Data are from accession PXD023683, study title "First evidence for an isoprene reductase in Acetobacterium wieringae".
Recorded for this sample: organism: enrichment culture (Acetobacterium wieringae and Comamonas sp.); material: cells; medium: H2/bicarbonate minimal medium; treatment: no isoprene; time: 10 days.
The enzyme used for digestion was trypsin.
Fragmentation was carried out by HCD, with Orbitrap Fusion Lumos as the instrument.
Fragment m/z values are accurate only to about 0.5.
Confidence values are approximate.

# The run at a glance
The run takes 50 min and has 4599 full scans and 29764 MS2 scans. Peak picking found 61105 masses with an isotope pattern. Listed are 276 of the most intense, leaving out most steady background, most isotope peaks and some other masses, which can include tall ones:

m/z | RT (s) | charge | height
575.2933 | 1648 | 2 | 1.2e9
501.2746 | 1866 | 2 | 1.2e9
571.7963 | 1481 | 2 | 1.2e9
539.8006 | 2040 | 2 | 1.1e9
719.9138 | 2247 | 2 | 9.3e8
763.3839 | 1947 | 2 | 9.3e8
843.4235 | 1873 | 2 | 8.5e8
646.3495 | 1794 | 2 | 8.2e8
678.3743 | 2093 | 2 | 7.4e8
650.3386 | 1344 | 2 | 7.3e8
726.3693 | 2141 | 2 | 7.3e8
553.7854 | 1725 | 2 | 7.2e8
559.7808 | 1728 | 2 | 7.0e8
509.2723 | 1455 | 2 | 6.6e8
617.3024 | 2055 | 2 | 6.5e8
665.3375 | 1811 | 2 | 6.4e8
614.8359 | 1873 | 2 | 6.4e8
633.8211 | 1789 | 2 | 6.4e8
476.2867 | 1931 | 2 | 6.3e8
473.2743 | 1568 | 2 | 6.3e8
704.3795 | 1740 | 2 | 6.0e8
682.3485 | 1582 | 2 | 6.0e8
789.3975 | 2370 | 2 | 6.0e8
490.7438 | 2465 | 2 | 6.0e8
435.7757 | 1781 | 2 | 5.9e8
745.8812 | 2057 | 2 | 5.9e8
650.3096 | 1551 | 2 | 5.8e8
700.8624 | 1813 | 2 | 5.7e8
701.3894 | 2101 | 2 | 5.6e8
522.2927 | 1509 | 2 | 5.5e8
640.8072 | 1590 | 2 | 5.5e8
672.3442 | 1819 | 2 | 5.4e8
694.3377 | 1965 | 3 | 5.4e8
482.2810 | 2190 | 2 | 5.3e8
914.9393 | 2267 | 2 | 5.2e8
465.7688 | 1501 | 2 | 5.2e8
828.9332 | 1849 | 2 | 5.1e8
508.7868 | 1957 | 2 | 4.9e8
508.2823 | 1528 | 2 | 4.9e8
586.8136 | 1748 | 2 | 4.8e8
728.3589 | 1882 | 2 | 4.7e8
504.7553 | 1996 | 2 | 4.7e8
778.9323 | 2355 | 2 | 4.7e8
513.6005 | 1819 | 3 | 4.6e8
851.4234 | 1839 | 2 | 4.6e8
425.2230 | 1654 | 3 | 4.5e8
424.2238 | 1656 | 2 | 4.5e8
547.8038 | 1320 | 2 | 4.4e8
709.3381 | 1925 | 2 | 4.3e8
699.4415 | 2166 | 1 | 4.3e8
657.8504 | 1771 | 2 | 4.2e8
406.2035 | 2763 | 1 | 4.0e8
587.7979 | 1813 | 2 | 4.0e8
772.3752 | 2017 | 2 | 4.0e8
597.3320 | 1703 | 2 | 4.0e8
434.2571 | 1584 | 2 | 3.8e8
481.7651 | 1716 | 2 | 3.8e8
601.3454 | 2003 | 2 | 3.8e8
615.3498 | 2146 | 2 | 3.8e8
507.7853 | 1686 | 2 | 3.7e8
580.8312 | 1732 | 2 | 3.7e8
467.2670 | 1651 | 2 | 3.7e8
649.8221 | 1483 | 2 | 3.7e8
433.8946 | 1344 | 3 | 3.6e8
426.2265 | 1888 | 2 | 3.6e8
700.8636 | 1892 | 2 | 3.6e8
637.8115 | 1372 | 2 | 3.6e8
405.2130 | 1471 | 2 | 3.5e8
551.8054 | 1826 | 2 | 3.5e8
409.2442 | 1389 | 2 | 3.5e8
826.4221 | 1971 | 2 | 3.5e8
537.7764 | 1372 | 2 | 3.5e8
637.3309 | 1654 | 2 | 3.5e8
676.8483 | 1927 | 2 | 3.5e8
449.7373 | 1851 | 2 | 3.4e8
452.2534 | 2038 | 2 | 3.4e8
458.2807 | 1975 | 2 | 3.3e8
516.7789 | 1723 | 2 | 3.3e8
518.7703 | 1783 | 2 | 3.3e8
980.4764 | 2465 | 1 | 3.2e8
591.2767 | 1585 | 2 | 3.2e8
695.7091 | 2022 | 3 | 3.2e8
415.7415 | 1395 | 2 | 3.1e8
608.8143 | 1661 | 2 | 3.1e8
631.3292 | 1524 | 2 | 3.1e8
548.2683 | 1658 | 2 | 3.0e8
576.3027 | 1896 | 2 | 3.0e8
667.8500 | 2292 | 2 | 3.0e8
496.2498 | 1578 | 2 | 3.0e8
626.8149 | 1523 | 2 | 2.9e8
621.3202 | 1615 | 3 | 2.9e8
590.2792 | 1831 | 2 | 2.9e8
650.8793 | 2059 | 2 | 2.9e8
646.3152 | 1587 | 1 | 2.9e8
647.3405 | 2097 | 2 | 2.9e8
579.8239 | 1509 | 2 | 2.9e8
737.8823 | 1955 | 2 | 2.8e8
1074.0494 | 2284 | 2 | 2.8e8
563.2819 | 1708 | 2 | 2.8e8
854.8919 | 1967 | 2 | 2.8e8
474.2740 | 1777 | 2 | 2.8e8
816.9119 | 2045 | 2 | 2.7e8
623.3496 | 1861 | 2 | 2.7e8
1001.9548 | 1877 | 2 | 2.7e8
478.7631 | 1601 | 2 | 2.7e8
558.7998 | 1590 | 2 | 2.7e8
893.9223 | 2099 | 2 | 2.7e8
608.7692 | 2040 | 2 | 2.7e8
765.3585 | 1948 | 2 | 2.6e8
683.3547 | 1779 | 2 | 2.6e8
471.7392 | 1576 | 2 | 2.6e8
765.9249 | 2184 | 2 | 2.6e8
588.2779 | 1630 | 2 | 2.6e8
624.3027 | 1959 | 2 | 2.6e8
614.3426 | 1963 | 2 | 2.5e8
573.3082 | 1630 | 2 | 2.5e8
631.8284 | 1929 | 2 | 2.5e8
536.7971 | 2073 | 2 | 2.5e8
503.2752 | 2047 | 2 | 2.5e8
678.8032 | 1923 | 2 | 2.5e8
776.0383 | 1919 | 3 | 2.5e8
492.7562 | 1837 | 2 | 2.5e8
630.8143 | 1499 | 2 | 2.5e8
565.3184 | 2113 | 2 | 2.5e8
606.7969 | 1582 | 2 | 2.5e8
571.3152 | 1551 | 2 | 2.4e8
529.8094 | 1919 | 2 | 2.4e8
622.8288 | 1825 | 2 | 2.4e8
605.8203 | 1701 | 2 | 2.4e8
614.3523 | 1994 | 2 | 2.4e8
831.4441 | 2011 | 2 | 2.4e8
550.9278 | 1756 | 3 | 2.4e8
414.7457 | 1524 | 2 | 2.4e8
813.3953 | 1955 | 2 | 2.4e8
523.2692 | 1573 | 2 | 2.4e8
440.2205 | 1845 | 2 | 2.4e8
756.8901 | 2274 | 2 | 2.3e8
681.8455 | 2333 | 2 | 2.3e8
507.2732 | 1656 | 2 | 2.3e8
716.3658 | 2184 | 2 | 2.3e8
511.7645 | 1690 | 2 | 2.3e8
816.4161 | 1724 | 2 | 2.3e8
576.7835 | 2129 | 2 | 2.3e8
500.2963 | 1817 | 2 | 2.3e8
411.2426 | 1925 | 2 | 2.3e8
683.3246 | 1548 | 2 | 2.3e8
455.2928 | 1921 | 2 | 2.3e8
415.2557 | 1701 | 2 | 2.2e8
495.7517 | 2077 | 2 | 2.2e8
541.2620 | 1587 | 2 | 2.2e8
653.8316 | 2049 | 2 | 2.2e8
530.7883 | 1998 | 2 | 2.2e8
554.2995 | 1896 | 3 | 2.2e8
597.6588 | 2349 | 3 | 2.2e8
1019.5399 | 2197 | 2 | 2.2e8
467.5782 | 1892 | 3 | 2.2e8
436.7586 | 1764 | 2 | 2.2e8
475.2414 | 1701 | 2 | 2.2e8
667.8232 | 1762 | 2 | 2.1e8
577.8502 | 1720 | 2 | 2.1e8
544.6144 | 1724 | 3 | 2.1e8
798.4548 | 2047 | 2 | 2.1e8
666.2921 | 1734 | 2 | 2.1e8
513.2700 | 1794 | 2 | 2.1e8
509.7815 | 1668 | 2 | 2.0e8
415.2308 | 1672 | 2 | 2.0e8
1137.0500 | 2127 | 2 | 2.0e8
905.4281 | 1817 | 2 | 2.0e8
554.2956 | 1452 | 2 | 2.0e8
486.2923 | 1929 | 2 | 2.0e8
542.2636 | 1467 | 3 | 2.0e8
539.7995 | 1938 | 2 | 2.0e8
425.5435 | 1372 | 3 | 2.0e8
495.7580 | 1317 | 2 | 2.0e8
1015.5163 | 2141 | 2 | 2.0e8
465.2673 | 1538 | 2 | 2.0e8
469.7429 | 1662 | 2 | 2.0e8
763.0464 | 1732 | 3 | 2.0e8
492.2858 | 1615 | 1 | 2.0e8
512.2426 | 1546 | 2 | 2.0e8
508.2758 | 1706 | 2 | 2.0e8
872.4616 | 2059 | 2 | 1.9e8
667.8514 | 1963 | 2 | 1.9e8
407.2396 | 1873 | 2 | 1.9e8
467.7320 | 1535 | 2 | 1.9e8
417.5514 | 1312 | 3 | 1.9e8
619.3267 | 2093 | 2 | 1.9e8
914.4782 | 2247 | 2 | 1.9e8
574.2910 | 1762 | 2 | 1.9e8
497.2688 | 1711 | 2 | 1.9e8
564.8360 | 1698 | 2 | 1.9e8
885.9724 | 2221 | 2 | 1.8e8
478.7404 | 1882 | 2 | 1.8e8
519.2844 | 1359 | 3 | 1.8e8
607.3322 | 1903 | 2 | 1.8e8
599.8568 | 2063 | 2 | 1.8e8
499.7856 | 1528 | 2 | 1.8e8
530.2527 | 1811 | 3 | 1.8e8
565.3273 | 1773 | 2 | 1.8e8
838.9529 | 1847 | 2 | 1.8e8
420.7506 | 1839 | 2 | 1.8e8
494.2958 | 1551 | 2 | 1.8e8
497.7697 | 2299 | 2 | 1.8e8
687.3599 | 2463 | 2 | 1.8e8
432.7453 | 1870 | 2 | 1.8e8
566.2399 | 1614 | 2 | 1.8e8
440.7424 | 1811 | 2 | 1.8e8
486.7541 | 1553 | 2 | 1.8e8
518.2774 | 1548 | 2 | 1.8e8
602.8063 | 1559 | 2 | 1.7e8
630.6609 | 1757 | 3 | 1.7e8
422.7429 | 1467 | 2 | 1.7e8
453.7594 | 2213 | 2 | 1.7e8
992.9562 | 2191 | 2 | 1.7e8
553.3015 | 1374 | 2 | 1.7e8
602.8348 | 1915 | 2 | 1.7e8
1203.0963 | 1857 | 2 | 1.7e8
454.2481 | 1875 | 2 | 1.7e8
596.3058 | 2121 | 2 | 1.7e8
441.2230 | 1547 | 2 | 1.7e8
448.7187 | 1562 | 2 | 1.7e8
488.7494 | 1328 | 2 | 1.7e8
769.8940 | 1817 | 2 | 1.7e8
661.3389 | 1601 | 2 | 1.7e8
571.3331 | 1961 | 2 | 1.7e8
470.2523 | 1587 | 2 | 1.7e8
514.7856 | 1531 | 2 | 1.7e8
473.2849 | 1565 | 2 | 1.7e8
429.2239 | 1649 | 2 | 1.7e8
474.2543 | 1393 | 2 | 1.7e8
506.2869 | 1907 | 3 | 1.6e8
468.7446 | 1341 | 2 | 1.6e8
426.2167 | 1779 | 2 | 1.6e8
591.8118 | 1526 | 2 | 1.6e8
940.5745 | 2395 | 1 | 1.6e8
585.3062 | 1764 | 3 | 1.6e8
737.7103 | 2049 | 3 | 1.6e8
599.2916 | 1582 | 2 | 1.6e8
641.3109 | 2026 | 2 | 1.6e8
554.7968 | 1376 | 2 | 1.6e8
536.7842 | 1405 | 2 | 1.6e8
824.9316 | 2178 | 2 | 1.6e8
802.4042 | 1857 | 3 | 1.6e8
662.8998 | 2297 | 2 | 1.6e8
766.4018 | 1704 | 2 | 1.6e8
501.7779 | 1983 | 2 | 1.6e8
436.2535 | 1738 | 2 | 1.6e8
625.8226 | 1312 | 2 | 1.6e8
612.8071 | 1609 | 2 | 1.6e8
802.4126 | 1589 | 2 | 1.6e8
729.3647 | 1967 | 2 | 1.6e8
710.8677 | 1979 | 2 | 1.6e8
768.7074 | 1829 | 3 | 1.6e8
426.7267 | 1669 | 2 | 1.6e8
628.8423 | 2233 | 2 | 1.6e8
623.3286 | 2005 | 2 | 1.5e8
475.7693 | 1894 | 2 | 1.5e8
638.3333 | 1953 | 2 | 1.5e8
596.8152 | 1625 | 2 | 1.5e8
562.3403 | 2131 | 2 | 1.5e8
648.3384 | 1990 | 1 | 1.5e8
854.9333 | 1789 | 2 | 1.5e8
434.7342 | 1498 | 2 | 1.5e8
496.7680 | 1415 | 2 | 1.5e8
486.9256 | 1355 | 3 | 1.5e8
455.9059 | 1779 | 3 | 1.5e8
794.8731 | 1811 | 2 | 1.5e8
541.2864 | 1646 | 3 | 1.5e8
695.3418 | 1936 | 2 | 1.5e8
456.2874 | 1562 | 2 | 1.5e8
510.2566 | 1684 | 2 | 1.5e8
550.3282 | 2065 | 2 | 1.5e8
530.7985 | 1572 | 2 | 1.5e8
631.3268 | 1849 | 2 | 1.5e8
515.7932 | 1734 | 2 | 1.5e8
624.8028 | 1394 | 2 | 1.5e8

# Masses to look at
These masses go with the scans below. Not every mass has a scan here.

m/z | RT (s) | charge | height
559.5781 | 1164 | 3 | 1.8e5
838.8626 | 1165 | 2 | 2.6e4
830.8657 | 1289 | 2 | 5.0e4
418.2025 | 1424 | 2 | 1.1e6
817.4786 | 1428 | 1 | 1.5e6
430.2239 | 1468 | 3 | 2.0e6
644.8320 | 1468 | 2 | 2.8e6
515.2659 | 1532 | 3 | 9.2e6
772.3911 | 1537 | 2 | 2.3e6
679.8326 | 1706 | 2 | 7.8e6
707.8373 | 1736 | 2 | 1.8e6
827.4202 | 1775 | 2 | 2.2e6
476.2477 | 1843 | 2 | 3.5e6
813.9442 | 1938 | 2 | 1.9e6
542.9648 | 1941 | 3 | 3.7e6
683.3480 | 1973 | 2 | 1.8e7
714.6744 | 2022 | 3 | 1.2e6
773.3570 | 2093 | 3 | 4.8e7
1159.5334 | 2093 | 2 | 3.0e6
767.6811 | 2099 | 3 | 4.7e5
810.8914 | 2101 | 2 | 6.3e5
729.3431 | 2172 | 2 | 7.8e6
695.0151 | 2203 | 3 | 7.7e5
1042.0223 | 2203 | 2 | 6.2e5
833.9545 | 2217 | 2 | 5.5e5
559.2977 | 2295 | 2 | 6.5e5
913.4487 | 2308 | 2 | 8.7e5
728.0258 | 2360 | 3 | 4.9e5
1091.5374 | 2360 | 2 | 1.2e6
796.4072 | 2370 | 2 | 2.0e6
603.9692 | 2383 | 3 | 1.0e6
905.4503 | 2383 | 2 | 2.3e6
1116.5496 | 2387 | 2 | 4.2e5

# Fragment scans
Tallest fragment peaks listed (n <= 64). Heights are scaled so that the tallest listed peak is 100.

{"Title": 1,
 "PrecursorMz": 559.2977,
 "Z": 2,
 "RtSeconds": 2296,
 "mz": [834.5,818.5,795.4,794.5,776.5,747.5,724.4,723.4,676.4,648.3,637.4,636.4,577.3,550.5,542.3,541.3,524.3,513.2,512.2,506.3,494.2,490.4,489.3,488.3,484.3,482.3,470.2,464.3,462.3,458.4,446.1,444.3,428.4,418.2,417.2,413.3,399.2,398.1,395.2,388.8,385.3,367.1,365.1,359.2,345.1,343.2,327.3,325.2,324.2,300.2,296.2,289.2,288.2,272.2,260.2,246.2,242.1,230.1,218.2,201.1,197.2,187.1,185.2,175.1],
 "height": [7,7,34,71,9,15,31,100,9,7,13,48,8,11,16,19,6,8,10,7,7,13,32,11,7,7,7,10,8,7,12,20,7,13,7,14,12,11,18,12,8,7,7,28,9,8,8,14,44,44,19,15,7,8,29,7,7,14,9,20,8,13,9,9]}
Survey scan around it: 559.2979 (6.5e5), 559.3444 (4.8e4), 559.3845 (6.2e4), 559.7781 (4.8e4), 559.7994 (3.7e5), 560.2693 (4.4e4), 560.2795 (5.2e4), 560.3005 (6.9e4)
Ions assigned:
mz,ion
218.2,y_2 +AK
289.2,y_3 +A
418.2,y_4 +E
489.3,y_5 +A
636.4,y_6 +F
723.4,y_7 +S
794.5,y_8 +A
324.2,b_3 +[-17.0265]-QLV
395.2,b_4 +A
482.3,b_5 +S
201.1,y_2-NH3
272.2,y_3-NH3
776.5,y_8-H2O
464.3,b_5-H2O
197.2,a_2
296.2,a_3
550.5,prec-H2O 2+
490.4,y_5 iso1
637.4,y_6 iso1
724.4,y_7 iso1
795.4,y_8 iso1
Potential peptides:
#1 [-17.0265]-QLVASFAEAAK [confident, 99%]

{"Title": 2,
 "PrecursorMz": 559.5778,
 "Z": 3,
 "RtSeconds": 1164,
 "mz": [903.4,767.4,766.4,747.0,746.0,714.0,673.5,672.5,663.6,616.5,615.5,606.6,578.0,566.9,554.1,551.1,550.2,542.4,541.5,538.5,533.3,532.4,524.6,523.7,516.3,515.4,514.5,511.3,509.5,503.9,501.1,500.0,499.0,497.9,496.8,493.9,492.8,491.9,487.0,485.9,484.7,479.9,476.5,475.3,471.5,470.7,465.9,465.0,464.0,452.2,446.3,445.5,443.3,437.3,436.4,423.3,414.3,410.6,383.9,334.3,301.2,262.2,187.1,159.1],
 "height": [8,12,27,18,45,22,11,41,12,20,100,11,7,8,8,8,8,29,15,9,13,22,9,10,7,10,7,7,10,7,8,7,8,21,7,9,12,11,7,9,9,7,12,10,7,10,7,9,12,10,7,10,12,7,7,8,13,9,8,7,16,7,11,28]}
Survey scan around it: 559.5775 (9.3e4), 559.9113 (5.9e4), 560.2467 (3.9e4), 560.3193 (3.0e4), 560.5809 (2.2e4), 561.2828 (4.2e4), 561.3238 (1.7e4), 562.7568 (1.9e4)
Ions assigned:
mz,ion
475.3,y_5
532.4,y_6 +G
766.4,y_8 +PH
383.9,y_8 2+
903.4,y_9 +H
452.2,y_9 2+
566.9,y_11 2+ +ND
615.5,y_12 2+ +P
672.5,y_13 2+ +N
746.0,y_14 2+ +M[+15.9949]
497.9,y_14 3+
187.1,b_2 +SV
334.3,b_3 +M[+15.9949]
159.1,a_2
767.4,y_8 iso1
Potential peptides:
#1 SVM[+15.9949]NPNDHPHGGGEGR [confident, 99%]

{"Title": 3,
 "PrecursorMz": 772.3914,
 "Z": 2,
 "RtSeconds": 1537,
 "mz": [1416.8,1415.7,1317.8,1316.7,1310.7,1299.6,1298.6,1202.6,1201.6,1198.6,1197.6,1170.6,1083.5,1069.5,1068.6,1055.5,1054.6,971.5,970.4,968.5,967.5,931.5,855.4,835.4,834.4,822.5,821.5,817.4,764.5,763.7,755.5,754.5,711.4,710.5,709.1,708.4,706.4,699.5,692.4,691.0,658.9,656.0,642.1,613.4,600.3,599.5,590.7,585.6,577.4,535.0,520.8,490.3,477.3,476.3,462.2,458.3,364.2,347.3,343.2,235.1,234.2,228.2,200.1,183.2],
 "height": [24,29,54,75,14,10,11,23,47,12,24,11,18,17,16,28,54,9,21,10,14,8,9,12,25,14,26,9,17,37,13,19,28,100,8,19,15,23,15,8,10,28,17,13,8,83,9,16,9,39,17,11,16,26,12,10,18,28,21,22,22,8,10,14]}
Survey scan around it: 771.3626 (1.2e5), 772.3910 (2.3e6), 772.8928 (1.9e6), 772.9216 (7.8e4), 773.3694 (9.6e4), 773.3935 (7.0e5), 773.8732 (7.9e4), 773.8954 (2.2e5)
Ions assigned:
mz,ion
234.2,y_2 +SK
347.3,y_3 +L
476.3,y_4 +E
613.4,y_5 +H
710.5,y_6 +P
967.5,y_8 +EQ
1054.6,y_9 +S
1201.6,y_10 +F
1316.7,y_11 +D
658.9,y_11 2+
1415.7,y_12 +V
708.4,y_12 2+
228.2,b_2 +KV
343.2,b_3 +D
490.3,b_4 +F
577.4,b_5 +S
706.4,b_6 +E
834.4,b_7 +Q
931.5,b_8 +P
1068.6,b_9 +H
535.0,b_9 2+
1197.6,b_10 +E
599.5,b_10 2+
1310.7,b_11 +L
656.0,b_11 2+
458.3,y_4-H2O
692.4,y_6-H2O
821.5,y_7-NH3
1298.6,y_11-H2O
817.4,b_7-NH3
200.1,a_2
699.5,b_12 2+ or y_12-H2O 2+
763.7,prec-H2O 2+
711.4,y_6 iso1
822.5,y_7-NH3 iso1
835.4,b_7 iso1
968.5,y_8 iso1
1055.5,y_9 iso1
1198.6,b_10 iso1
1202.6,y_10 iso1
1317.8,y_11 iso1
1416.8,y_12 iso1
Potential peptides:
#1 KVDFSEQPHELSK [confident, 99%]

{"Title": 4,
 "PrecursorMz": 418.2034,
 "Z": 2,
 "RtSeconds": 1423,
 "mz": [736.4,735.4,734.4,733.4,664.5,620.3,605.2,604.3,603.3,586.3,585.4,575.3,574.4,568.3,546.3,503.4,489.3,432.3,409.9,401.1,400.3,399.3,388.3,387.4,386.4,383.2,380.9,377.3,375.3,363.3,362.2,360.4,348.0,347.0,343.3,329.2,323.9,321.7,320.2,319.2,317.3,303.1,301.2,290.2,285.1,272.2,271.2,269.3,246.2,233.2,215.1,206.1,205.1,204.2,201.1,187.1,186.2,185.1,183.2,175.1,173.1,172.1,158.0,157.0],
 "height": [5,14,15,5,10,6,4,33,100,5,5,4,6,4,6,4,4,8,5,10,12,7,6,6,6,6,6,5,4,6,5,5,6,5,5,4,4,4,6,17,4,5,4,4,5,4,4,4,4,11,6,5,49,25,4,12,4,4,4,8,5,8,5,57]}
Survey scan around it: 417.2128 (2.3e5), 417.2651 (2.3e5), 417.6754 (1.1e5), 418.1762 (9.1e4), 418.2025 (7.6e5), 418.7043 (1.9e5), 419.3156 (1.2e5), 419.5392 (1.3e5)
Ions assigned:
mz,ion
204.2,y_2 +GK
319.2,y_3 +D
432.3,y_4 +L
546.3,y_5 +N
603.3,y_6 +G
734.4,y_7 +M
233.2,b_2 +TM
290.2,b_3 +G
186.2,y_2-H2O
187.1,y_2-NH3
301.2,y_3-H2O
585.4,y_6-H2O
215.1,b_2-H2O
272.2,b_3-H2O
205.1,a_2
604.3,y_6 iso1
Potential peptides:
#1 TMGNLDGK [fairly confident, 95%]

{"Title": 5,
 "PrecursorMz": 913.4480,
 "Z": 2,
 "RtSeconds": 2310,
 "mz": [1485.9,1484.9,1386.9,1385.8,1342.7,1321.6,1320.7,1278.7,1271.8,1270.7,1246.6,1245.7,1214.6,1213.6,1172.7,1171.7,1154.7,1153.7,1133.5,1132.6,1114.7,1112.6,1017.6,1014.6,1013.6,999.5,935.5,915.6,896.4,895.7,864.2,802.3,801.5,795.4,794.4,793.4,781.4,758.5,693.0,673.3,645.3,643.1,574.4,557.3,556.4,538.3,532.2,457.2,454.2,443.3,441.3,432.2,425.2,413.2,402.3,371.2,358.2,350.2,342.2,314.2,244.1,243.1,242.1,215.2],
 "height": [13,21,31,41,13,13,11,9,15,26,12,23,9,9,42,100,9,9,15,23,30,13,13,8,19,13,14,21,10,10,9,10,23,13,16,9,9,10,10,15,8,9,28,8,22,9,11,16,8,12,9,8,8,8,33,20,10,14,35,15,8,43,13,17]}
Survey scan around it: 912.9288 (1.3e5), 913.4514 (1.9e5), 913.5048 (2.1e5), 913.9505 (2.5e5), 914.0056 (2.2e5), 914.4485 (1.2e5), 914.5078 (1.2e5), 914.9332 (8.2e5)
Ions assigned:
mz,ion
432.2,y_4
781.4,y_7 +SFD
999.5,y_9 +AM[+15.9949]
1112.6,y_10 +I
1213.6,y_11 +T
1342.7,y_12 +E
242.1,b_2 +LQ
371.2,b_3 +E
1132.6,b_10
358.2,y_3-NH3
1133.5,b_10 iso1
Potential peptides:
#1 LQELETIAM[+15.9949]SFDGVEK [fairly confident, 90%]

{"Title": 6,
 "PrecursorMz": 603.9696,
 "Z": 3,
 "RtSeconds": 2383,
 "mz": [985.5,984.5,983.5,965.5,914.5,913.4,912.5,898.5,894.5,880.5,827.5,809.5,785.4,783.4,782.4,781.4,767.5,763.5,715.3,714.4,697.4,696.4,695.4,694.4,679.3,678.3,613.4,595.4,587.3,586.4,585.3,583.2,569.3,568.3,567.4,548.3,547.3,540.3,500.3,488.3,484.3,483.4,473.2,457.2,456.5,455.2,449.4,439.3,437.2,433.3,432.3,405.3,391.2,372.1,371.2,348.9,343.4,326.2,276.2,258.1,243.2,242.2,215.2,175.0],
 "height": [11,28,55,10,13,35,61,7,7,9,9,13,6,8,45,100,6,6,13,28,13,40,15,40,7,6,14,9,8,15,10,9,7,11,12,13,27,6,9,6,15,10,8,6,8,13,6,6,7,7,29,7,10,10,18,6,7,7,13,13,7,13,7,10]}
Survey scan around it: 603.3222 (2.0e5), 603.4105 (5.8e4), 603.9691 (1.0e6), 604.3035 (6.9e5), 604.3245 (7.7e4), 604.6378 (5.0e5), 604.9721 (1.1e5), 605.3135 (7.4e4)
Relative to scan 5, the neutral mass is about 15.99 Da lighter. Shared peaks include that scan's b_2, b_3, y_4 and y_7. Shifted by that mass: that scan's y_9 to 983.5.
Ions assigned:
mz,ion
276.2,y_2 +EK
432.3,y_4 +GV
547.3,y_5 +D
694.4,y_6 +F
781.4,y_7 +S
391.2,y_7 2+
912.5,y_8 +M
983.5,y_9 +A
242.2,b_2 +LQ
371.2,b_3 +E
484.3,b_4 +L
613.4,b_5 +E
714.4,b_6 +T
827.5,b_7 +I
898.5,b_8 +A
258.1,y_2-H2O
763.5,y_7-H2O
894.5,y_8-H2O
965.5,y_9-H2O
483.4,y_9-H2O 2+
595.4,b_5-H2O
696.4,b_6-H2O
809.5,b_7-H2O
880.5,b_8-H2O
343.4,a_3
433.3,y_4 iso1
548.3,y_5 iso1
695.4,y_6 iso1
715.3,b_6 iso1
782.4,y_7 iso1
913.4,y_8 iso1
984.5,y_9 iso1
Potential peptides:
#1 LQELETIAMSFDGVEK [confident, 99%]

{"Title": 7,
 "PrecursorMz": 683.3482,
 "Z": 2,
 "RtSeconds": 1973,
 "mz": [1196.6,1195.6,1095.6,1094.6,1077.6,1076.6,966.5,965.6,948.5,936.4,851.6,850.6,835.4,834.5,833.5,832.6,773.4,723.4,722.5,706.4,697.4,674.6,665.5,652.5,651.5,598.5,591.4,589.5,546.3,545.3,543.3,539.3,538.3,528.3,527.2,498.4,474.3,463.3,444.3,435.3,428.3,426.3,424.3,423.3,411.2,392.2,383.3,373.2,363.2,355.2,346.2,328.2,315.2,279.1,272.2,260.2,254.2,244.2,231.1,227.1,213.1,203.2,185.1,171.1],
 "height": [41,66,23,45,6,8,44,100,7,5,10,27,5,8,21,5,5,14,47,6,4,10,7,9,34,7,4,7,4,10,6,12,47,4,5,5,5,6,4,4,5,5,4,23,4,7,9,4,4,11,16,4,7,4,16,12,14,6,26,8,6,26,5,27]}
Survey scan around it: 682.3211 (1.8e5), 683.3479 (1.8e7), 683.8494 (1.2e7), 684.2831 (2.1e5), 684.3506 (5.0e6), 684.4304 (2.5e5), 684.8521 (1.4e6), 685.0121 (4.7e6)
Ions assigned:
mz,ion
260.2,y_2 +IK
423.3,y_3 +Y
538.3,y_4 +D
651.5,y_5 +I
722.5,y_6 +A
850.6,y_7 +Q
965.6,y_8 +D
1094.6,y_9 +E
1195.6,y_10 +T
598.5,y_10 2+
171.1,b_2 +GI
272.2,b_3 +T
832.6,y_7-H2O
833.5,y_7-NH3
948.5,y_8-NH3
1076.6,y_9-H2O
254.2,b_3-H2O
383.3,b_4-H2O
498.4,b_5-H2O
697.4,b_7-H2O
244.2,a_3
373.2,a_4
674.6,prec-H2O 2+
424.3,y_3 iso1
539.3,y_4 iso1
652.5,y_5 iso1
723.4,y_6 iso1
834.5,y_7-NH3 iso1
851.6,y_7 iso1
966.5,y_8 iso1
1095.6,y_9 iso1
1196.6,y_10 iso1
Potential peptides:
#1 GITEDQAIDYIK [confident, 99%]

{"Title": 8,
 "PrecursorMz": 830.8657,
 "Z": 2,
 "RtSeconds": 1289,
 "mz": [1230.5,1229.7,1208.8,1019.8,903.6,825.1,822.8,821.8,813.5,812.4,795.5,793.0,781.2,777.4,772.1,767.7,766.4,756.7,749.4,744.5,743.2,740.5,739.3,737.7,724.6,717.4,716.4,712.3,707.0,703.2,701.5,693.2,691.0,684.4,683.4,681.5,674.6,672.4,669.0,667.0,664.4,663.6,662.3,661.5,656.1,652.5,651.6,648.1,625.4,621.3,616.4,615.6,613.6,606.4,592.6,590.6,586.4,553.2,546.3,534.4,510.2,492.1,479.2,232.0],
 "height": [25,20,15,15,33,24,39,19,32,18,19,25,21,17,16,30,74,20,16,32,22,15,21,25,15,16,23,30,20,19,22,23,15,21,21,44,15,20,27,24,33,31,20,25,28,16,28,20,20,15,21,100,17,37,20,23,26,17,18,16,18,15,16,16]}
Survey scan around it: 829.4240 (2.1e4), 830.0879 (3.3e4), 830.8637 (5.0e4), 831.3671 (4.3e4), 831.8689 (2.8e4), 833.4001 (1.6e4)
Compared with scan 2, this peptide measures about 15.99 Da lighter. The peaks in common include that scan's y_8, y_9, y_12 2+ and y_13 2+.
Ions assigned:
mz,ion
232.0,y_2 +GR
766.4,y_8
903.6,y_9 +H
1229.7,y_12 +PND
615.6,y_12 2+
672.4,y_13 2+ +N
749.4,y_8-NH3
625.4,b_6-H2O
821.8,prec-H2O 2+
822.8,prec-NH3 2+
Potential peptides:
#1 SVMNPNDHPHGGGEGR [leaning, 80%]

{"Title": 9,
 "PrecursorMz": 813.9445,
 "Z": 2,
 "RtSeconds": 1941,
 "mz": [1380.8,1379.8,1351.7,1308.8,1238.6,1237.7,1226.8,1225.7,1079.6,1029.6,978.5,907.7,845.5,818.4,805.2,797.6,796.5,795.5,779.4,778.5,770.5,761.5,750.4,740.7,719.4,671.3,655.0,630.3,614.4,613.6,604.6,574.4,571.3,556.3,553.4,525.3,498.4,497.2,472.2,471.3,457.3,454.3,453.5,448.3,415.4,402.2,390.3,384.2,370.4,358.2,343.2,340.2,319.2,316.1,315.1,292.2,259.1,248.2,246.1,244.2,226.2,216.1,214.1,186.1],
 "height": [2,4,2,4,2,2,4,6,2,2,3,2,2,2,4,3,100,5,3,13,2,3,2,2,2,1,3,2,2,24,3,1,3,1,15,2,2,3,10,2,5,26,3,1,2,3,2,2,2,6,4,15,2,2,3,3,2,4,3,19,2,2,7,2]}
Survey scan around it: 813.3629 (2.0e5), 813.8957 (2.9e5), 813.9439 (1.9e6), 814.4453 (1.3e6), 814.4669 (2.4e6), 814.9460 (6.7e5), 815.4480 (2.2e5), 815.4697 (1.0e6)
Ions assigned:
mz,ion
248.2,y_2 +TK
319.2,y_3 +A
1029.6,y_10
1225.7,y_12 +PV
613.6,y_12 2+
778.5,y_16 2+
216.1,b_3 +AGS
402.2,b_5 +AD
1237.7,b_13
1308.8,b_14 +A
1379.8,b_15 +A
384.2,b_5-H2O
1351.7,a_15
805.2,prec-H2O 2+
1226.8,y_12 iso1
1238.6,b_13 iso1
1380.8,b_15 iso1
Potential peptides:
#1 AGSADPVAIRDALAATK [confident, 99%]

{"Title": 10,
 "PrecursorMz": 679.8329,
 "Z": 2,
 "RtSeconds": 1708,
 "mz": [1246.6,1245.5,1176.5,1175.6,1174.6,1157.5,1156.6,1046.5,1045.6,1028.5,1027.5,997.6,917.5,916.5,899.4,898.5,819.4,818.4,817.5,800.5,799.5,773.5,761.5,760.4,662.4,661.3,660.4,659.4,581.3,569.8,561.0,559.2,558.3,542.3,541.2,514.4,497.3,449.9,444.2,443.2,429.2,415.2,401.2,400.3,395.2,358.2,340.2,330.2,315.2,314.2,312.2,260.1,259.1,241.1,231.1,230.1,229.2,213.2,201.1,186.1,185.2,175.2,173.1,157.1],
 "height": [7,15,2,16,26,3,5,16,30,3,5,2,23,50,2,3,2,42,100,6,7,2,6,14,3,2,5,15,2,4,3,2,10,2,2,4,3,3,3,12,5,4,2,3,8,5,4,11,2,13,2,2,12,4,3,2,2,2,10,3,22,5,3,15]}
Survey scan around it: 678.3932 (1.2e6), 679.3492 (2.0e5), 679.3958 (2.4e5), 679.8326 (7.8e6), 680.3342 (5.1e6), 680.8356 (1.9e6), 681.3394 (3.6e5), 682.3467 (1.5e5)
Ions assigned:
mz,ion
175.2,y_1 +R
395.2,y_3 +GY
558.3,y_4 +Y
659.4,y_5 +T
760.4,y_6 +T
817.5,y_7 +G
916.5,y_8 +V
1045.6,y_9 +E
1174.6,y_10 +E
1245.5,y_11 +A
185.2,b_2 +LA
314.2,b_3 +E
443.2,b_4 +E
542.3,b_5 +V
799.5,y_7-H2O
898.5,y_8-H2O
1027.5,y_9-H2O
581.3,b_6-H2O
415.2,a_4
773.5,a_8
157.1,y_1-H2O or a_2
444.2,b_4 iso1
559.2,y_4 iso1
660.4,y_5 iso1
761.5,y_6 iso1
818.4,y_7 iso1
917.5,y_8 iso1
1046.5,y_9 iso1
1175.6,y_10 iso1
1246.6,y_11 iso1
Potential peptides:
#1 LAEEVGTTYGYR [confident, 99%]

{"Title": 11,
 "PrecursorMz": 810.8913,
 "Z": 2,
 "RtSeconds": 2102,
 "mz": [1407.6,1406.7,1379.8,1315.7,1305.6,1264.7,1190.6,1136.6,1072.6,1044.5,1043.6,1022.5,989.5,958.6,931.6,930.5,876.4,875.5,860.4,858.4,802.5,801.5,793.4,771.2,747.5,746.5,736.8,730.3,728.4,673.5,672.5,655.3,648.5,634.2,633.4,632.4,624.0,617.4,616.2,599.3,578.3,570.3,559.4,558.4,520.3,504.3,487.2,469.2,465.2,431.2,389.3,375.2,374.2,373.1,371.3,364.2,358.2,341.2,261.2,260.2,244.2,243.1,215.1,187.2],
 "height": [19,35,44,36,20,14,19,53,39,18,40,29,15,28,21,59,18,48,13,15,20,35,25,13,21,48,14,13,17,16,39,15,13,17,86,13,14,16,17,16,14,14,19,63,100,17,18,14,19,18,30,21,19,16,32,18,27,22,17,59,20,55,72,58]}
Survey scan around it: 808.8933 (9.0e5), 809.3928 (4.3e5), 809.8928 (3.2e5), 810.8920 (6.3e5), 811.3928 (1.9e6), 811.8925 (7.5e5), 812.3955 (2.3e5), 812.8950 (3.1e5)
Ions assigned:
mz,ion
558.4,y_5
672.5,y_6 +N
801.5,y_7 +E
930.5,y_8 +E
1043.6,y_9 +L
1190.6,y_10 +F
1305.6,y_11 +D
1406.7,y_12 +T
215.1,b_2 +TL
431.2,b_4 +TD
578.3,b_5 +F
655.3,y_6-NH3
187.2,a_2
559.4,y_5 iso1
1044.5,y_9 iso1
1407.6,y_12 iso1
Potential peptides:
#1 TLTDFLEENPQDAK [confident, 99%]

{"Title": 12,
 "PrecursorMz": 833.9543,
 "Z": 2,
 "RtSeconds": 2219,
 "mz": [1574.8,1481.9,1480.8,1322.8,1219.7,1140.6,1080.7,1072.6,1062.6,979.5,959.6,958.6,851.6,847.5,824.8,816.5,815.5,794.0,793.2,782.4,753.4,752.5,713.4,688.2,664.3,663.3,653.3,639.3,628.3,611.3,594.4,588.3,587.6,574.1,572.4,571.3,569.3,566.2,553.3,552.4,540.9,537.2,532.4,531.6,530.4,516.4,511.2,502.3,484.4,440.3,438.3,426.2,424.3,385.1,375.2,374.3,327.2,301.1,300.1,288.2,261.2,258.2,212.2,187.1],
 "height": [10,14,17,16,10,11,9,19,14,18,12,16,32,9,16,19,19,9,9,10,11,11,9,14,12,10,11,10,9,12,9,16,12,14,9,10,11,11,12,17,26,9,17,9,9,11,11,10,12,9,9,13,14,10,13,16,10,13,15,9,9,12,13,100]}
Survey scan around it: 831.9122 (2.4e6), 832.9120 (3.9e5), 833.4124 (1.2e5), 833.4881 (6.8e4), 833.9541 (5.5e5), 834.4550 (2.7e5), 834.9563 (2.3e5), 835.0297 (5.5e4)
Ions assigned:
mz,ion
288.2,y_3 +TPA
300.1,b_3 +DAL
639.3,b_6 +KPN
752.5,b_7 +L
851.6,b_8 +V
979.5,b_9 +Q
1080.7,b_10 +T
1322.8,b_12 +LE
327.2,y_4-H2O
569.3,y_6-H2O
1062.6,b_10-H2O
611.3,a_6
187.1,y_2 or b_2
1480.8,y_14 or b_14
Potential peptides:
#1 DALKPNLVQTLEGTPA [confident, 99%]

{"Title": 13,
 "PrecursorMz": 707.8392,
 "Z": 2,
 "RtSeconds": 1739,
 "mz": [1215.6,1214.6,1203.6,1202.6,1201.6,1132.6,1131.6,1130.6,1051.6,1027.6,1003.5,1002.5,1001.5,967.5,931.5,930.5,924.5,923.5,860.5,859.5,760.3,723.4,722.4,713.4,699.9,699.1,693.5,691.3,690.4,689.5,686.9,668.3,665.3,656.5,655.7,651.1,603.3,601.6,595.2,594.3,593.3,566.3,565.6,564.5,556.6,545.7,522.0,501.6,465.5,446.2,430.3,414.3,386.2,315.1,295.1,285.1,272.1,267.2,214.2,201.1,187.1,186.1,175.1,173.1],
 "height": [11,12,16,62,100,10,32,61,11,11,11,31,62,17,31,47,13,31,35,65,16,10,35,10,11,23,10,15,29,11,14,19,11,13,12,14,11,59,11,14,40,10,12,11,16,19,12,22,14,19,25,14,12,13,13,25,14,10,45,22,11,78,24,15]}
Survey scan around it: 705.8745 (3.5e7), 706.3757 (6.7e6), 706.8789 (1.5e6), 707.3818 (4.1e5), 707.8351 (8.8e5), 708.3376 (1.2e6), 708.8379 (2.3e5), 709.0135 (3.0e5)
Ions assigned:
mz,ion
175.1,y_1 +R
446.2,y_4 +GVD
593.3,y_5 +F
722.4,y_6 +E
859.5,y_7 +H
430.3,y_7 2+
930.5,y_8 +A
1001.5,y_9 +A
501.6,y_9 2+
1130.6,y_10 +E
1201.6,y_11 +A
601.6,y_11 2+
651.1,y_12 2+ +V
214.2,b_2 +NV
285.1,b_3 +A
414.3,b_4 +E
693.5,b_7 +AAH
272.1,y_2-H2O
267.2,b_3-H2O
186.1,a_2
386.2,a_4
665.3,a_7
699.1,prec-H2O 2+
594.3,y_5 iso1
723.4,y_6 iso1
860.5,y_7 iso1
931.5,y_8 iso1
1002.5,y_9 iso1
1131.6,y_10 iso1
1202.6,y_11 iso1
Potential peptides:
#1 NVAEAAHEFGVDR [confident, 99%]

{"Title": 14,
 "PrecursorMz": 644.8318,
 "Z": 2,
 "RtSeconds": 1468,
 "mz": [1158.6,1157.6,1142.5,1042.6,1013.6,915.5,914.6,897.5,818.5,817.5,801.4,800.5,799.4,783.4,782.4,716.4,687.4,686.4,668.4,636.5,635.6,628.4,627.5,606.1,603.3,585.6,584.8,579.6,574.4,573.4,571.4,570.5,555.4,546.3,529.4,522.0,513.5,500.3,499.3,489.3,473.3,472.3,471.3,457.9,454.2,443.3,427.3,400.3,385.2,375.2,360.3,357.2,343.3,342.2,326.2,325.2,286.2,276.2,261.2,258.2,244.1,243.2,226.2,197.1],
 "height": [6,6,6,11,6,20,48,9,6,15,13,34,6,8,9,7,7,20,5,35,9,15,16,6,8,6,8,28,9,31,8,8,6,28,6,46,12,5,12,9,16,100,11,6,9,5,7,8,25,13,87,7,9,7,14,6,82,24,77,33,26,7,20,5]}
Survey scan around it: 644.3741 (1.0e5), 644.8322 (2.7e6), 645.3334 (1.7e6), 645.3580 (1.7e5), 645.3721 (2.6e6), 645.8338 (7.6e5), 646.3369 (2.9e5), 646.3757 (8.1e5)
Ions assigned:
mz,ion
276.2,y_2 +EK
472.3,y_4 +PV
573.4,y_5 +T
686.4,y_6 +L
800.5,y_7 +N
914.6,y_8 +N
1042.6,y_9 +K
522.0,y_9 2+
1157.6,y_10 +D
579.6,y_10 2+
489.3,b_4
603.3,b_5 +N
716.4,b_6 +L
817.5,b_7 +T
1013.6,b_9 +PV
1142.5,b_10 +E
258.2,y_2-H2O
454.2,y_4-H2O
555.4,y_5-H2O
668.4,y_6-H2O
782.4,y_7-H2O
471.3,b_4-H2O
799.4,b_7-H2O
375.2,b_3 or y_3
897.5,b_8-NH3 or y_8-NH3
473.3,y_4 iso1
574.4,y_5 iso1
687.4,y_6 iso1
801.4,y_7 iso1
818.5,b_7 iso1
915.5,y_8 iso1
Potential peptides:
#1 MDKNNLTPVEK [confident, 99%]

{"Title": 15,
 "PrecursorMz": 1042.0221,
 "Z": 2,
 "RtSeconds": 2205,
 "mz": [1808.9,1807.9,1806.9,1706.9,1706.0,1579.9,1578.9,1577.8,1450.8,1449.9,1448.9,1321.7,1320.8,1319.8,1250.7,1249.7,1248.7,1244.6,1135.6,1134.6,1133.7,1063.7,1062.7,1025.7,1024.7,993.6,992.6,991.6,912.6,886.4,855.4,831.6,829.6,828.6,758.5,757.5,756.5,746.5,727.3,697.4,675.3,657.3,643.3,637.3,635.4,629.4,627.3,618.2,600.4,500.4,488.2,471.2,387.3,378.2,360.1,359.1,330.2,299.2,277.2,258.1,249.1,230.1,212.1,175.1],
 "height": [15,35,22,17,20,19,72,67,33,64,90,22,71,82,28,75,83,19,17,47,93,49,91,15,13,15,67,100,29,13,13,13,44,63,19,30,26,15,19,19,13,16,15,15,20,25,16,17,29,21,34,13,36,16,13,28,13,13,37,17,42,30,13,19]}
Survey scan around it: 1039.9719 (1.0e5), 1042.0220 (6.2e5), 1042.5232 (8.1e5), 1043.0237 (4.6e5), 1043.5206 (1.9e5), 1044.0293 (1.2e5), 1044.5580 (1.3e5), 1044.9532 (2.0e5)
Ions assigned:
mz,ion
175.1,y_1 +R
387.3,y_3 +VI
500.4,y_4 +L
629.4,y_5 +E
757.5,y_6 +Q
828.6,y_7 +A
991.6,y_8 +Y
1062.7,y_9 +A
1133.7,y_10 +A
1248.7,y_11 +D
1319.8,y_12 +A
1448.9,y_13 +E
1577.8,y_14 +E
1706.0,y_15 +Q
1806.9,y_16 +T
277.2,b_2 +YI
378.2,b_3 +T
635.4,b_5 +QE
488.2,b_4-H2O
618.2,b_5-NH3
249.1,a_2
758.5,y_6 iso1
992.6,y_8 iso1
1063.7,y_9 iso1
1134.6,y_10 iso1
1249.7,y_11 iso1
1320.8,y_12 iso1
1449.9,y_13 iso1
1578.9,y_14 iso1
1706.9,y_15 iso1
Potential peptides:
#1 YITQEEADAAYAQELVIR [confident, 99%]

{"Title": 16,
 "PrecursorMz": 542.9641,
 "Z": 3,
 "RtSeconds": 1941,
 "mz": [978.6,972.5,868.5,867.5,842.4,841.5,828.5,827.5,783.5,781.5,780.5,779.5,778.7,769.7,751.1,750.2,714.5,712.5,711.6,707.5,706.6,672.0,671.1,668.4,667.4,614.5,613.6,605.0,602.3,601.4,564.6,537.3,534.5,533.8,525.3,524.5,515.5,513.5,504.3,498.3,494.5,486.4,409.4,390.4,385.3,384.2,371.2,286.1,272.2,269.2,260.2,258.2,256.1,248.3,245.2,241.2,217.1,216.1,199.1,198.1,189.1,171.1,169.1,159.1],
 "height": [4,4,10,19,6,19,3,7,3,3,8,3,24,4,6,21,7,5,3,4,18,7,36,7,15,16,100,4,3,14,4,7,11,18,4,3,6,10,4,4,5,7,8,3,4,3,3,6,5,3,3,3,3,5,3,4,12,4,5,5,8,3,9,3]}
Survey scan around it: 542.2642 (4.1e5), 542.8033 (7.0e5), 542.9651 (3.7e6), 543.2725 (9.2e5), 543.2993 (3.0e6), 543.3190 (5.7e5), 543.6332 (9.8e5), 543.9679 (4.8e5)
The same neutral mass as scan 9, at another charge and at about the same time. Recurring here: that scan's b_3, y_2, y_12 2+ and y_16 2+.
Ions assigned:
mz,ion
248.3,y_2 +TK
515.5,y_10 2+
613.6,y_12 2+ +PV
409.4,y_12 3+
671.1,y_13 2+ +D
706.6,y_14 2+ +A
750.2,y_15 2+ +S
778.7,y_16 2+ +G
216.1,b_3 +AGS
198.1,b_3-H2O
269.2,b_4-H2O
384.2,b_5-H2O
Potential peptides:
#1 AGSADPVAIRDALAATK [confident, 99%]

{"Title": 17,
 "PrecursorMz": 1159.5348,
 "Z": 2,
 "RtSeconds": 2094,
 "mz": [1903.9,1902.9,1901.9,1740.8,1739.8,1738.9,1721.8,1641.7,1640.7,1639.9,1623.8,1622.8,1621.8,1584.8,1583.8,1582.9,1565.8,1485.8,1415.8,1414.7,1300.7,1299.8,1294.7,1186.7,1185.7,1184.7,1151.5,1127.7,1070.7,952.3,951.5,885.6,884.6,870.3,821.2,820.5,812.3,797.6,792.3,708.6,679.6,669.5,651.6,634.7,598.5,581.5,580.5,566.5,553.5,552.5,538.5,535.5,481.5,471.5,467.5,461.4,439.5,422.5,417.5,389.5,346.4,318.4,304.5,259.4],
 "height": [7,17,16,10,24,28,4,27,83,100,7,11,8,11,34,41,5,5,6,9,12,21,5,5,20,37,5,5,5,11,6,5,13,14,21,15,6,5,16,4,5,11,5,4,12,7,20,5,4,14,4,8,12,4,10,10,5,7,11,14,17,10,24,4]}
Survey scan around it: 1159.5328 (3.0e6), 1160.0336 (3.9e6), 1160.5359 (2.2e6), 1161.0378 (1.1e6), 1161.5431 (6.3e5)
Ions assigned:
mz,ion
346.4,y_3 +NGR
461.4,y_4 +D
598.5,y_5 +H
669.5,y_6 +A
797.6,y_7 +Q
884.6,y_8 +S
1070.7,y_9 +W
1127.7,y_10 +G
1184.7,y_11 +G
1299.8,y_12 +D
1414.7,y_13 +D
1485.8,y_14 +A
1582.9,y_15 +P
792.3,y_15 2+
1639.9,y_16 +G
820.5,y_16 2+
1738.9,y_17 +V
870.3,y_17 2+
1901.9,y_18 +Y
951.5,y_18 2+
304.5,b_3 +VGF
417.5,b_4 +I
580.5,b_5 +Y
679.6,b_6 +V
1565.8,y_15-NH3
1621.8,y_16-H2O
1622.8,y_16-NH3
389.5,a_4
552.5,a_5
651.6,a_6
708.6,a_7
885.6,y_8 iso1
1185.7,y_11 iso1
1300.7,y_12 iso1
1415.8,y_13 iso1
1583.8,y_15 iso1
1623.8,y_16-NH3 iso1
1640.7,y_16 iso1
1739.8,y_17 iso1
1902.9,y_18 iso1
Potential peptides:
#1 VGFIYVGPADDGGWSQAHDNGR [confident, 99%]

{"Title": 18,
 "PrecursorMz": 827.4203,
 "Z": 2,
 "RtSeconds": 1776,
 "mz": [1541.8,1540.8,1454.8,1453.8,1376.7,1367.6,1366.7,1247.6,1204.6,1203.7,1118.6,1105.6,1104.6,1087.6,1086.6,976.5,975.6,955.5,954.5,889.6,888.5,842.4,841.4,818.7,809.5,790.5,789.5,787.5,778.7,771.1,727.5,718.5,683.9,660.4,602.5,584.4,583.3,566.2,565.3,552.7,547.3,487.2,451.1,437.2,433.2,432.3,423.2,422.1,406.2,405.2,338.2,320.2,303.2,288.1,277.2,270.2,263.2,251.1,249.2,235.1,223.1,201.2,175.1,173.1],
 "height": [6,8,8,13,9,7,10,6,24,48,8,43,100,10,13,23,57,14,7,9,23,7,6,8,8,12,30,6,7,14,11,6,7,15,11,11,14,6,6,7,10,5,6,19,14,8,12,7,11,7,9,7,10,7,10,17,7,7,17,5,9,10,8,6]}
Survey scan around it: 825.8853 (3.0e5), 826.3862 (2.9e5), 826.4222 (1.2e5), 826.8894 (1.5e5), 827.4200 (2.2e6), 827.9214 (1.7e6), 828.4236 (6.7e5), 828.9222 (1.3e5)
Ions assigned:
mz,ion
175.1,y_1 +R
303.2,y_2 +K
432.3,y_3 +E
547.3,y_4 +D
660.4,y_5 +I
789.5,y_6 +E
888.5,y_7 +V
975.6,y_8 +S
1104.6,y_9 +E
1203.7,y_10 +V
602.5,y_10 2+
1366.7,y_11 +Y
683.9,y_11 2+
1453.8,y_12 +S
727.5,y_12 2+
1540.8,y_13 +S
771.1,y_13 2+
201.2,b_2 +IS
288.1,b_3 +S
1086.6,y_9-H2O
718.5,y_12-H2O 2+
270.2,b_3-H2O
433.2,b_4-H2O
173.1,a_2
423.2,a_4
818.7,prec-H2O 2+
790.5,y_6 iso1
889.6,y_7 iso1
1105.6,y_9 iso1
1367.6,y_11 iso1
1454.8,y_12 iso1
1541.8,y_13 iso1
Potential peptides:
#1 ISSYVESVEIDEKR [confident, 99%]

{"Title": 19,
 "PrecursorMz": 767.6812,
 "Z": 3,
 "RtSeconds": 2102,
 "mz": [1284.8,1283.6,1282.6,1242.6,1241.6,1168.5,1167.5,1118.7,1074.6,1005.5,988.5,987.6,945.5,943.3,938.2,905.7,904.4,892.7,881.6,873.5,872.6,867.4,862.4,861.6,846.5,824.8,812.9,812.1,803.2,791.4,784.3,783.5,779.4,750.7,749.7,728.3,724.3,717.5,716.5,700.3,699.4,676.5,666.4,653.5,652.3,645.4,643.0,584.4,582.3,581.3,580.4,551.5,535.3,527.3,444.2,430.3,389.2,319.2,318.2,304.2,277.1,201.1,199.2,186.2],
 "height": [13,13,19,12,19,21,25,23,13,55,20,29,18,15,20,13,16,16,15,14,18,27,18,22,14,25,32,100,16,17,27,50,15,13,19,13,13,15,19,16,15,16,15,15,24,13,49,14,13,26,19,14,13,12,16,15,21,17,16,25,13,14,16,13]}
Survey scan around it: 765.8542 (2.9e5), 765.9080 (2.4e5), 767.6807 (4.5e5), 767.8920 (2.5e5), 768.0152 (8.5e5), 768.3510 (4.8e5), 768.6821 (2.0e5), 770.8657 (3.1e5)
Relative to scan 17, this peptide measures about 17.03 Da lighter. Recurring here: scan 17's b_3 and b_5. Shifted by that mass: that scan's y_4 to 444.2, y_5 to 581.3, y_6 to 652.3, y_8 to 867.4, y_11 to 1167.5.
Ions assigned:
mz,ion
444.2,y_4
581.3,y_5 +H
652.3,y_6 +A
867.4,y_8 +SQ
527.3,y_9 2+ +W
1167.5,y_11 +GG
584.4,y_11 2+
1282.6,y_12 +D
699.4,y_13 2+ +D
783.5,y_15 2+ +PA
812.1,y_16 2+ +G
861.6,y_17 2+ +V
943.3,y_18 2+ +Y
304.2,b_3 +VGF
580.4,b_5 +IY
582.3,y_5 iso1
1168.5,y_11 iso1
1283.6,y_12 iso1
Potential peptides:
#1 VGFIYVGPADDGGWSQAHDN[-17.0265]GR [leaning, 70%]

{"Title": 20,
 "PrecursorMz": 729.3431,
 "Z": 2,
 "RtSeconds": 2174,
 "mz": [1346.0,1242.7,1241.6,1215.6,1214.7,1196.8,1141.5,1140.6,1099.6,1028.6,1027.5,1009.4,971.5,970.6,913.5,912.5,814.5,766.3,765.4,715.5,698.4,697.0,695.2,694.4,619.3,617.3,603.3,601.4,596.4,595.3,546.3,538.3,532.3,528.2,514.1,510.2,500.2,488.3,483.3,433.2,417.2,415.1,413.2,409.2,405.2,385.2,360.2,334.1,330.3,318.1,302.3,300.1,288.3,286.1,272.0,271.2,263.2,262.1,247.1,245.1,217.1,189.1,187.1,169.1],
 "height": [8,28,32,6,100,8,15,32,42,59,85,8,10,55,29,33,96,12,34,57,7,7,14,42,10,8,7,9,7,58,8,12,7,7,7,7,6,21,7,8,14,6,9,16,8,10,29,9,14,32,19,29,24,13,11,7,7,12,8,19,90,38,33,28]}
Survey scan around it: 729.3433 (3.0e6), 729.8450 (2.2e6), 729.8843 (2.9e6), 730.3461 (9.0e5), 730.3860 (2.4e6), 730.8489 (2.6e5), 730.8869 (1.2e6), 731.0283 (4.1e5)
Ions assigned:
mz,ion
262.1,y_2 +DK
409.2,y_3 +F
538.3,y_4 +E
595.3,y_5 +G
694.4,y_6 +V
765.4,y_7 +A
912.5,y_8 +F
1027.5,y_9 +D
514.1,y_9 2+
1140.6,y_10 +I
1241.6,y_11 +T
217.1,b_2 +SE
318.1,b_3 +T
546.3,b_5 +ID
245.1,y_2-NH3
1009.4,y_9-H2O
300.1,b_3-H2O
413.2,b_4-H2O
528.2,b_5-H2O
189.1,a_2
596.4,y_5 iso1
695.2,y_6 iso1
766.3,y_7 iso1
1028.6,y_9 iso1
1141.5,y_10 iso1
1242.7,y_11 iso1
Potential peptides:
#1 SETIDFAVGEFDK [confident, 99%]

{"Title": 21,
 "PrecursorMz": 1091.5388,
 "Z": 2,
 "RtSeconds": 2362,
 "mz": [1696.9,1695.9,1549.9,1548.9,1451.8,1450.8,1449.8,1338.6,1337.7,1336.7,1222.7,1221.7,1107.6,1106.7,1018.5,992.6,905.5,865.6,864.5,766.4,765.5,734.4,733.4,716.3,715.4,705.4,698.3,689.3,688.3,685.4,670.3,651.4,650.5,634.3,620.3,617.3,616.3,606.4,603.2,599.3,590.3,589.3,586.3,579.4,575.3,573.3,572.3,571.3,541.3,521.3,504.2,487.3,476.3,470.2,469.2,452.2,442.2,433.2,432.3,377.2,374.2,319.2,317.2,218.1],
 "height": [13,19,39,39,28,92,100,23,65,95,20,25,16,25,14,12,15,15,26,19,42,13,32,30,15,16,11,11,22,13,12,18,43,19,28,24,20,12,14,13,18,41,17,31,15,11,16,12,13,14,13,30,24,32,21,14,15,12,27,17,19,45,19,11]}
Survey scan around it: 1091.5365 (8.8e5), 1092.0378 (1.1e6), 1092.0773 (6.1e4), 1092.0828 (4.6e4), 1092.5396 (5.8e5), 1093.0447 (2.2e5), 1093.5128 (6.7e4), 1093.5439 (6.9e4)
Ions assigned:
mz,ion
218.1,y_2 +AK
319.2,y_3 +T
432.3,y_4 +I
579.4,y_5 +F
650.5,y_6 +A
765.5,y_7 +D
864.5,y_8 +V
992.6,y_9 +Q
1106.7,y_10 +N
1221.7,y_11 +D
1336.7,y_12 +D
1449.8,y_13 +I
1548.9,y_14 +V
1695.9,y_15 +F
487.3,b_5
634.3,b_6 +F
733.4,b_7 +V
469.2,b_5-H2O
470.2,b_5-NH3
616.3,b_6-H2O
617.3,b_6-NH3
715.4,b_7-H2O
716.3,b_7-NH3
606.4,a_6
705.4,a_7
651.4,y_6 iso1
734.4,b_7 iso1
766.4,y_7 iso1
865.6,y_8 iso1
1107.6,y_10 iso1
1222.7,y_11 iso1
1337.7,y_12 iso1
1450.8,y_13 iso1
1549.9,y_14 iso1
1696.9,y_15 iso1
Potential peptides:
#1 LGSNDFVIDDNQVDAFITAK [confident, 99%]

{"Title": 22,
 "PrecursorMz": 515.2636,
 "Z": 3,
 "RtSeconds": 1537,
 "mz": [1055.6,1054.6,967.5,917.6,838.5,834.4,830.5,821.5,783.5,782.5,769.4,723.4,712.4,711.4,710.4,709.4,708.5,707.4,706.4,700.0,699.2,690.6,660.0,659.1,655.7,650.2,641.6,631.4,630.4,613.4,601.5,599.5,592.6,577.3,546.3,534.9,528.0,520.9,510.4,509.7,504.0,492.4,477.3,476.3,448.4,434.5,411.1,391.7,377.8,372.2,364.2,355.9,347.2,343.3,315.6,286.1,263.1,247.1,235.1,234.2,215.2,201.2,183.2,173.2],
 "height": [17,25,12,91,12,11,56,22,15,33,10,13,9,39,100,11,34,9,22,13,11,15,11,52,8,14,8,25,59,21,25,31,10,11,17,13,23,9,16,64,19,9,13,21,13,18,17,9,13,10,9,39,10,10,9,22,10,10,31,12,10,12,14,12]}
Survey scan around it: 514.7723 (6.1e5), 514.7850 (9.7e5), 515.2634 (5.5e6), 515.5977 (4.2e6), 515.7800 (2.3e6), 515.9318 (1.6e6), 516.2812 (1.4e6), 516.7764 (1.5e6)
Same neutral mass as scan 3, in a different charge state and at about the same time. Shared peaks include scan 3's y_3, y_4, y_5, y_6, y_8, y_9, y_11 2+ and y_12 2+.
Ions assigned:
mz,ion
234.2,y_2 +SK
347.2,y_3 +L
476.3,y_4 +E
613.4,y_5 +H
710.4,y_6 +P
355.9,y_6 2+
838.5,y_7 +Q
967.5,y_8 +E
1054.6,y_9 +S
528.0,y_9 2+
601.5,y_10 2+ +F
659.1,y_11 2+ +D
708.5,y_12 2+ +V
343.3,b_3 +KVD
577.3,b_5 +FS
706.4,b_6 +E
834.4,b_7 +Q
534.9,b_9 2+ +PH
599.5,b_10 2+ +E
821.5,y_7-NH3
707.4,b_6 iso1
711.4,y_6 iso1
1055.6,y_9 iso1
Potential peptides:
#1 KVDFSEQPHELSK [confident, 99%]

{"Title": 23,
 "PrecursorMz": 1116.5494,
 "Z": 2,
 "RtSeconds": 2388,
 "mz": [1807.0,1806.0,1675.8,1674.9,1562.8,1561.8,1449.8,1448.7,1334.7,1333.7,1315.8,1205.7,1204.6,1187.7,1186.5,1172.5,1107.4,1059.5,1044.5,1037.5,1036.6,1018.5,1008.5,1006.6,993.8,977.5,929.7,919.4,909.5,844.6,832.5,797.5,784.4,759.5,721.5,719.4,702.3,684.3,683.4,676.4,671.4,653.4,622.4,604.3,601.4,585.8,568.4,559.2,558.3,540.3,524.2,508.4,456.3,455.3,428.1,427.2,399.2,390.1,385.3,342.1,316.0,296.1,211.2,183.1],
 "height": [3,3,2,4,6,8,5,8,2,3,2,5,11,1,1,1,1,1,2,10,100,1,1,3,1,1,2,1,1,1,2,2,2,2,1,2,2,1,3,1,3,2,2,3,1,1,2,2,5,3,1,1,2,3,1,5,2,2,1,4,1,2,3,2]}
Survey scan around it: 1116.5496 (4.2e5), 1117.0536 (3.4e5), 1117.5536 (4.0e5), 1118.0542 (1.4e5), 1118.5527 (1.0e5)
Ions assigned:
mz,ion
604.3,y_5
719.4,y_6 +D
832.5,y_7 +L
1006.6,y_9 +SS
1204.6,y_11 +PT
1333.7,y_12 +E
1448.7,y_13 +D
1561.8,y_14 +L
1674.9,y_15 +I
1806.0,y_16 +M
427.2,b_4
558.3,b_5 +M
671.4,b_6 +I
1315.8,y_12-H2O
540.3,b_5-H2O
653.4,b_6-H2O
428.1,b_4 iso1
559.2,b_5 iso1
1205.7,y_11 iso1
1334.7,y_12 iso1
1449.8,y_13 iso1
1562.8,y_14 iso1
1675.8,y_15 iso1
1807.0,y_16 iso1
Potential peptides:
#1 DTPIMILDEPTSSLDTLNEK [confident, 99%]

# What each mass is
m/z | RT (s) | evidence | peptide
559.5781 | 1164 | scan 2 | SVM[+15.9949]NPNDHPHGGGEGR
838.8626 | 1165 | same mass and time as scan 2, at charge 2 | SVM[+15.9949]NPNDHPHGGGEGR
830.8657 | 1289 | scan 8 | SVMNPNDHPHGGGEGR (uncertain)
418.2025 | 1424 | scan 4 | TMGNLDGK
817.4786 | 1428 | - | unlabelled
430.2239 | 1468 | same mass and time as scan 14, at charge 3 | MDKNNLTPVEK
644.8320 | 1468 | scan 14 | MDKNNLTPVEK
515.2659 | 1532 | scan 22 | KVDFSEQPHELSK
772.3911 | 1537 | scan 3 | KVDFSEQPHELSK
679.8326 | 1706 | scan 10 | LAEEVGTTYGYR
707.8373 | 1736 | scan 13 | NVAEAAHEFGVDR
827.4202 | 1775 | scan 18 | ISSYVESVEIDEKR
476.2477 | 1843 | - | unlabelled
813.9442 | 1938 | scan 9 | AGSADPVAIRDALAATK
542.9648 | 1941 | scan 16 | AGSADPVAIRDALAATK
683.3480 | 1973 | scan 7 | GITEDQAIDYIK
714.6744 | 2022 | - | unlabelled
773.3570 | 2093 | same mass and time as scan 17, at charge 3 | VGFIYVGPADDGGWSQAHDNGR
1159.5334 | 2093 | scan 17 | VGFIYVGPADDGGWSQAHDNGR
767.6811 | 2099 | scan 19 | VGFIYVGPADDGGWSQAHDN[-17.0265]GR (uncertain)
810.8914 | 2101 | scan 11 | TLTDFLEENPQDAK
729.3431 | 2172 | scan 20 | SETIDFAVGEFDK
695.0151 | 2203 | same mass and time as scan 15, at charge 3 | YITQEEADAAYAQELVIR
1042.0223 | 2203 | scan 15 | YITQEEADAAYAQELVIR
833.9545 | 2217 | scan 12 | DALKPNLVQTLEGTPA
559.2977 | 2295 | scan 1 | [-17.0265]-QLVASFAEAAK
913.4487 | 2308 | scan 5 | LQELETIAM[+15.9949]SFDGVEK
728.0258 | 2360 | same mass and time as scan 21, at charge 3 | LGSNDFVIDDNQVDAFITAK
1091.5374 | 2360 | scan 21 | LGSNDFVIDDNQVDAFITAK
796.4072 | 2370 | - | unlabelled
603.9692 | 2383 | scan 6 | LQELETIAMSFDGVEK
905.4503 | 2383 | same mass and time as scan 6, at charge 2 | LQELETIAMSFDGVEK
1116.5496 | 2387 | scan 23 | DTPIMILDEPTSSLDTLNEK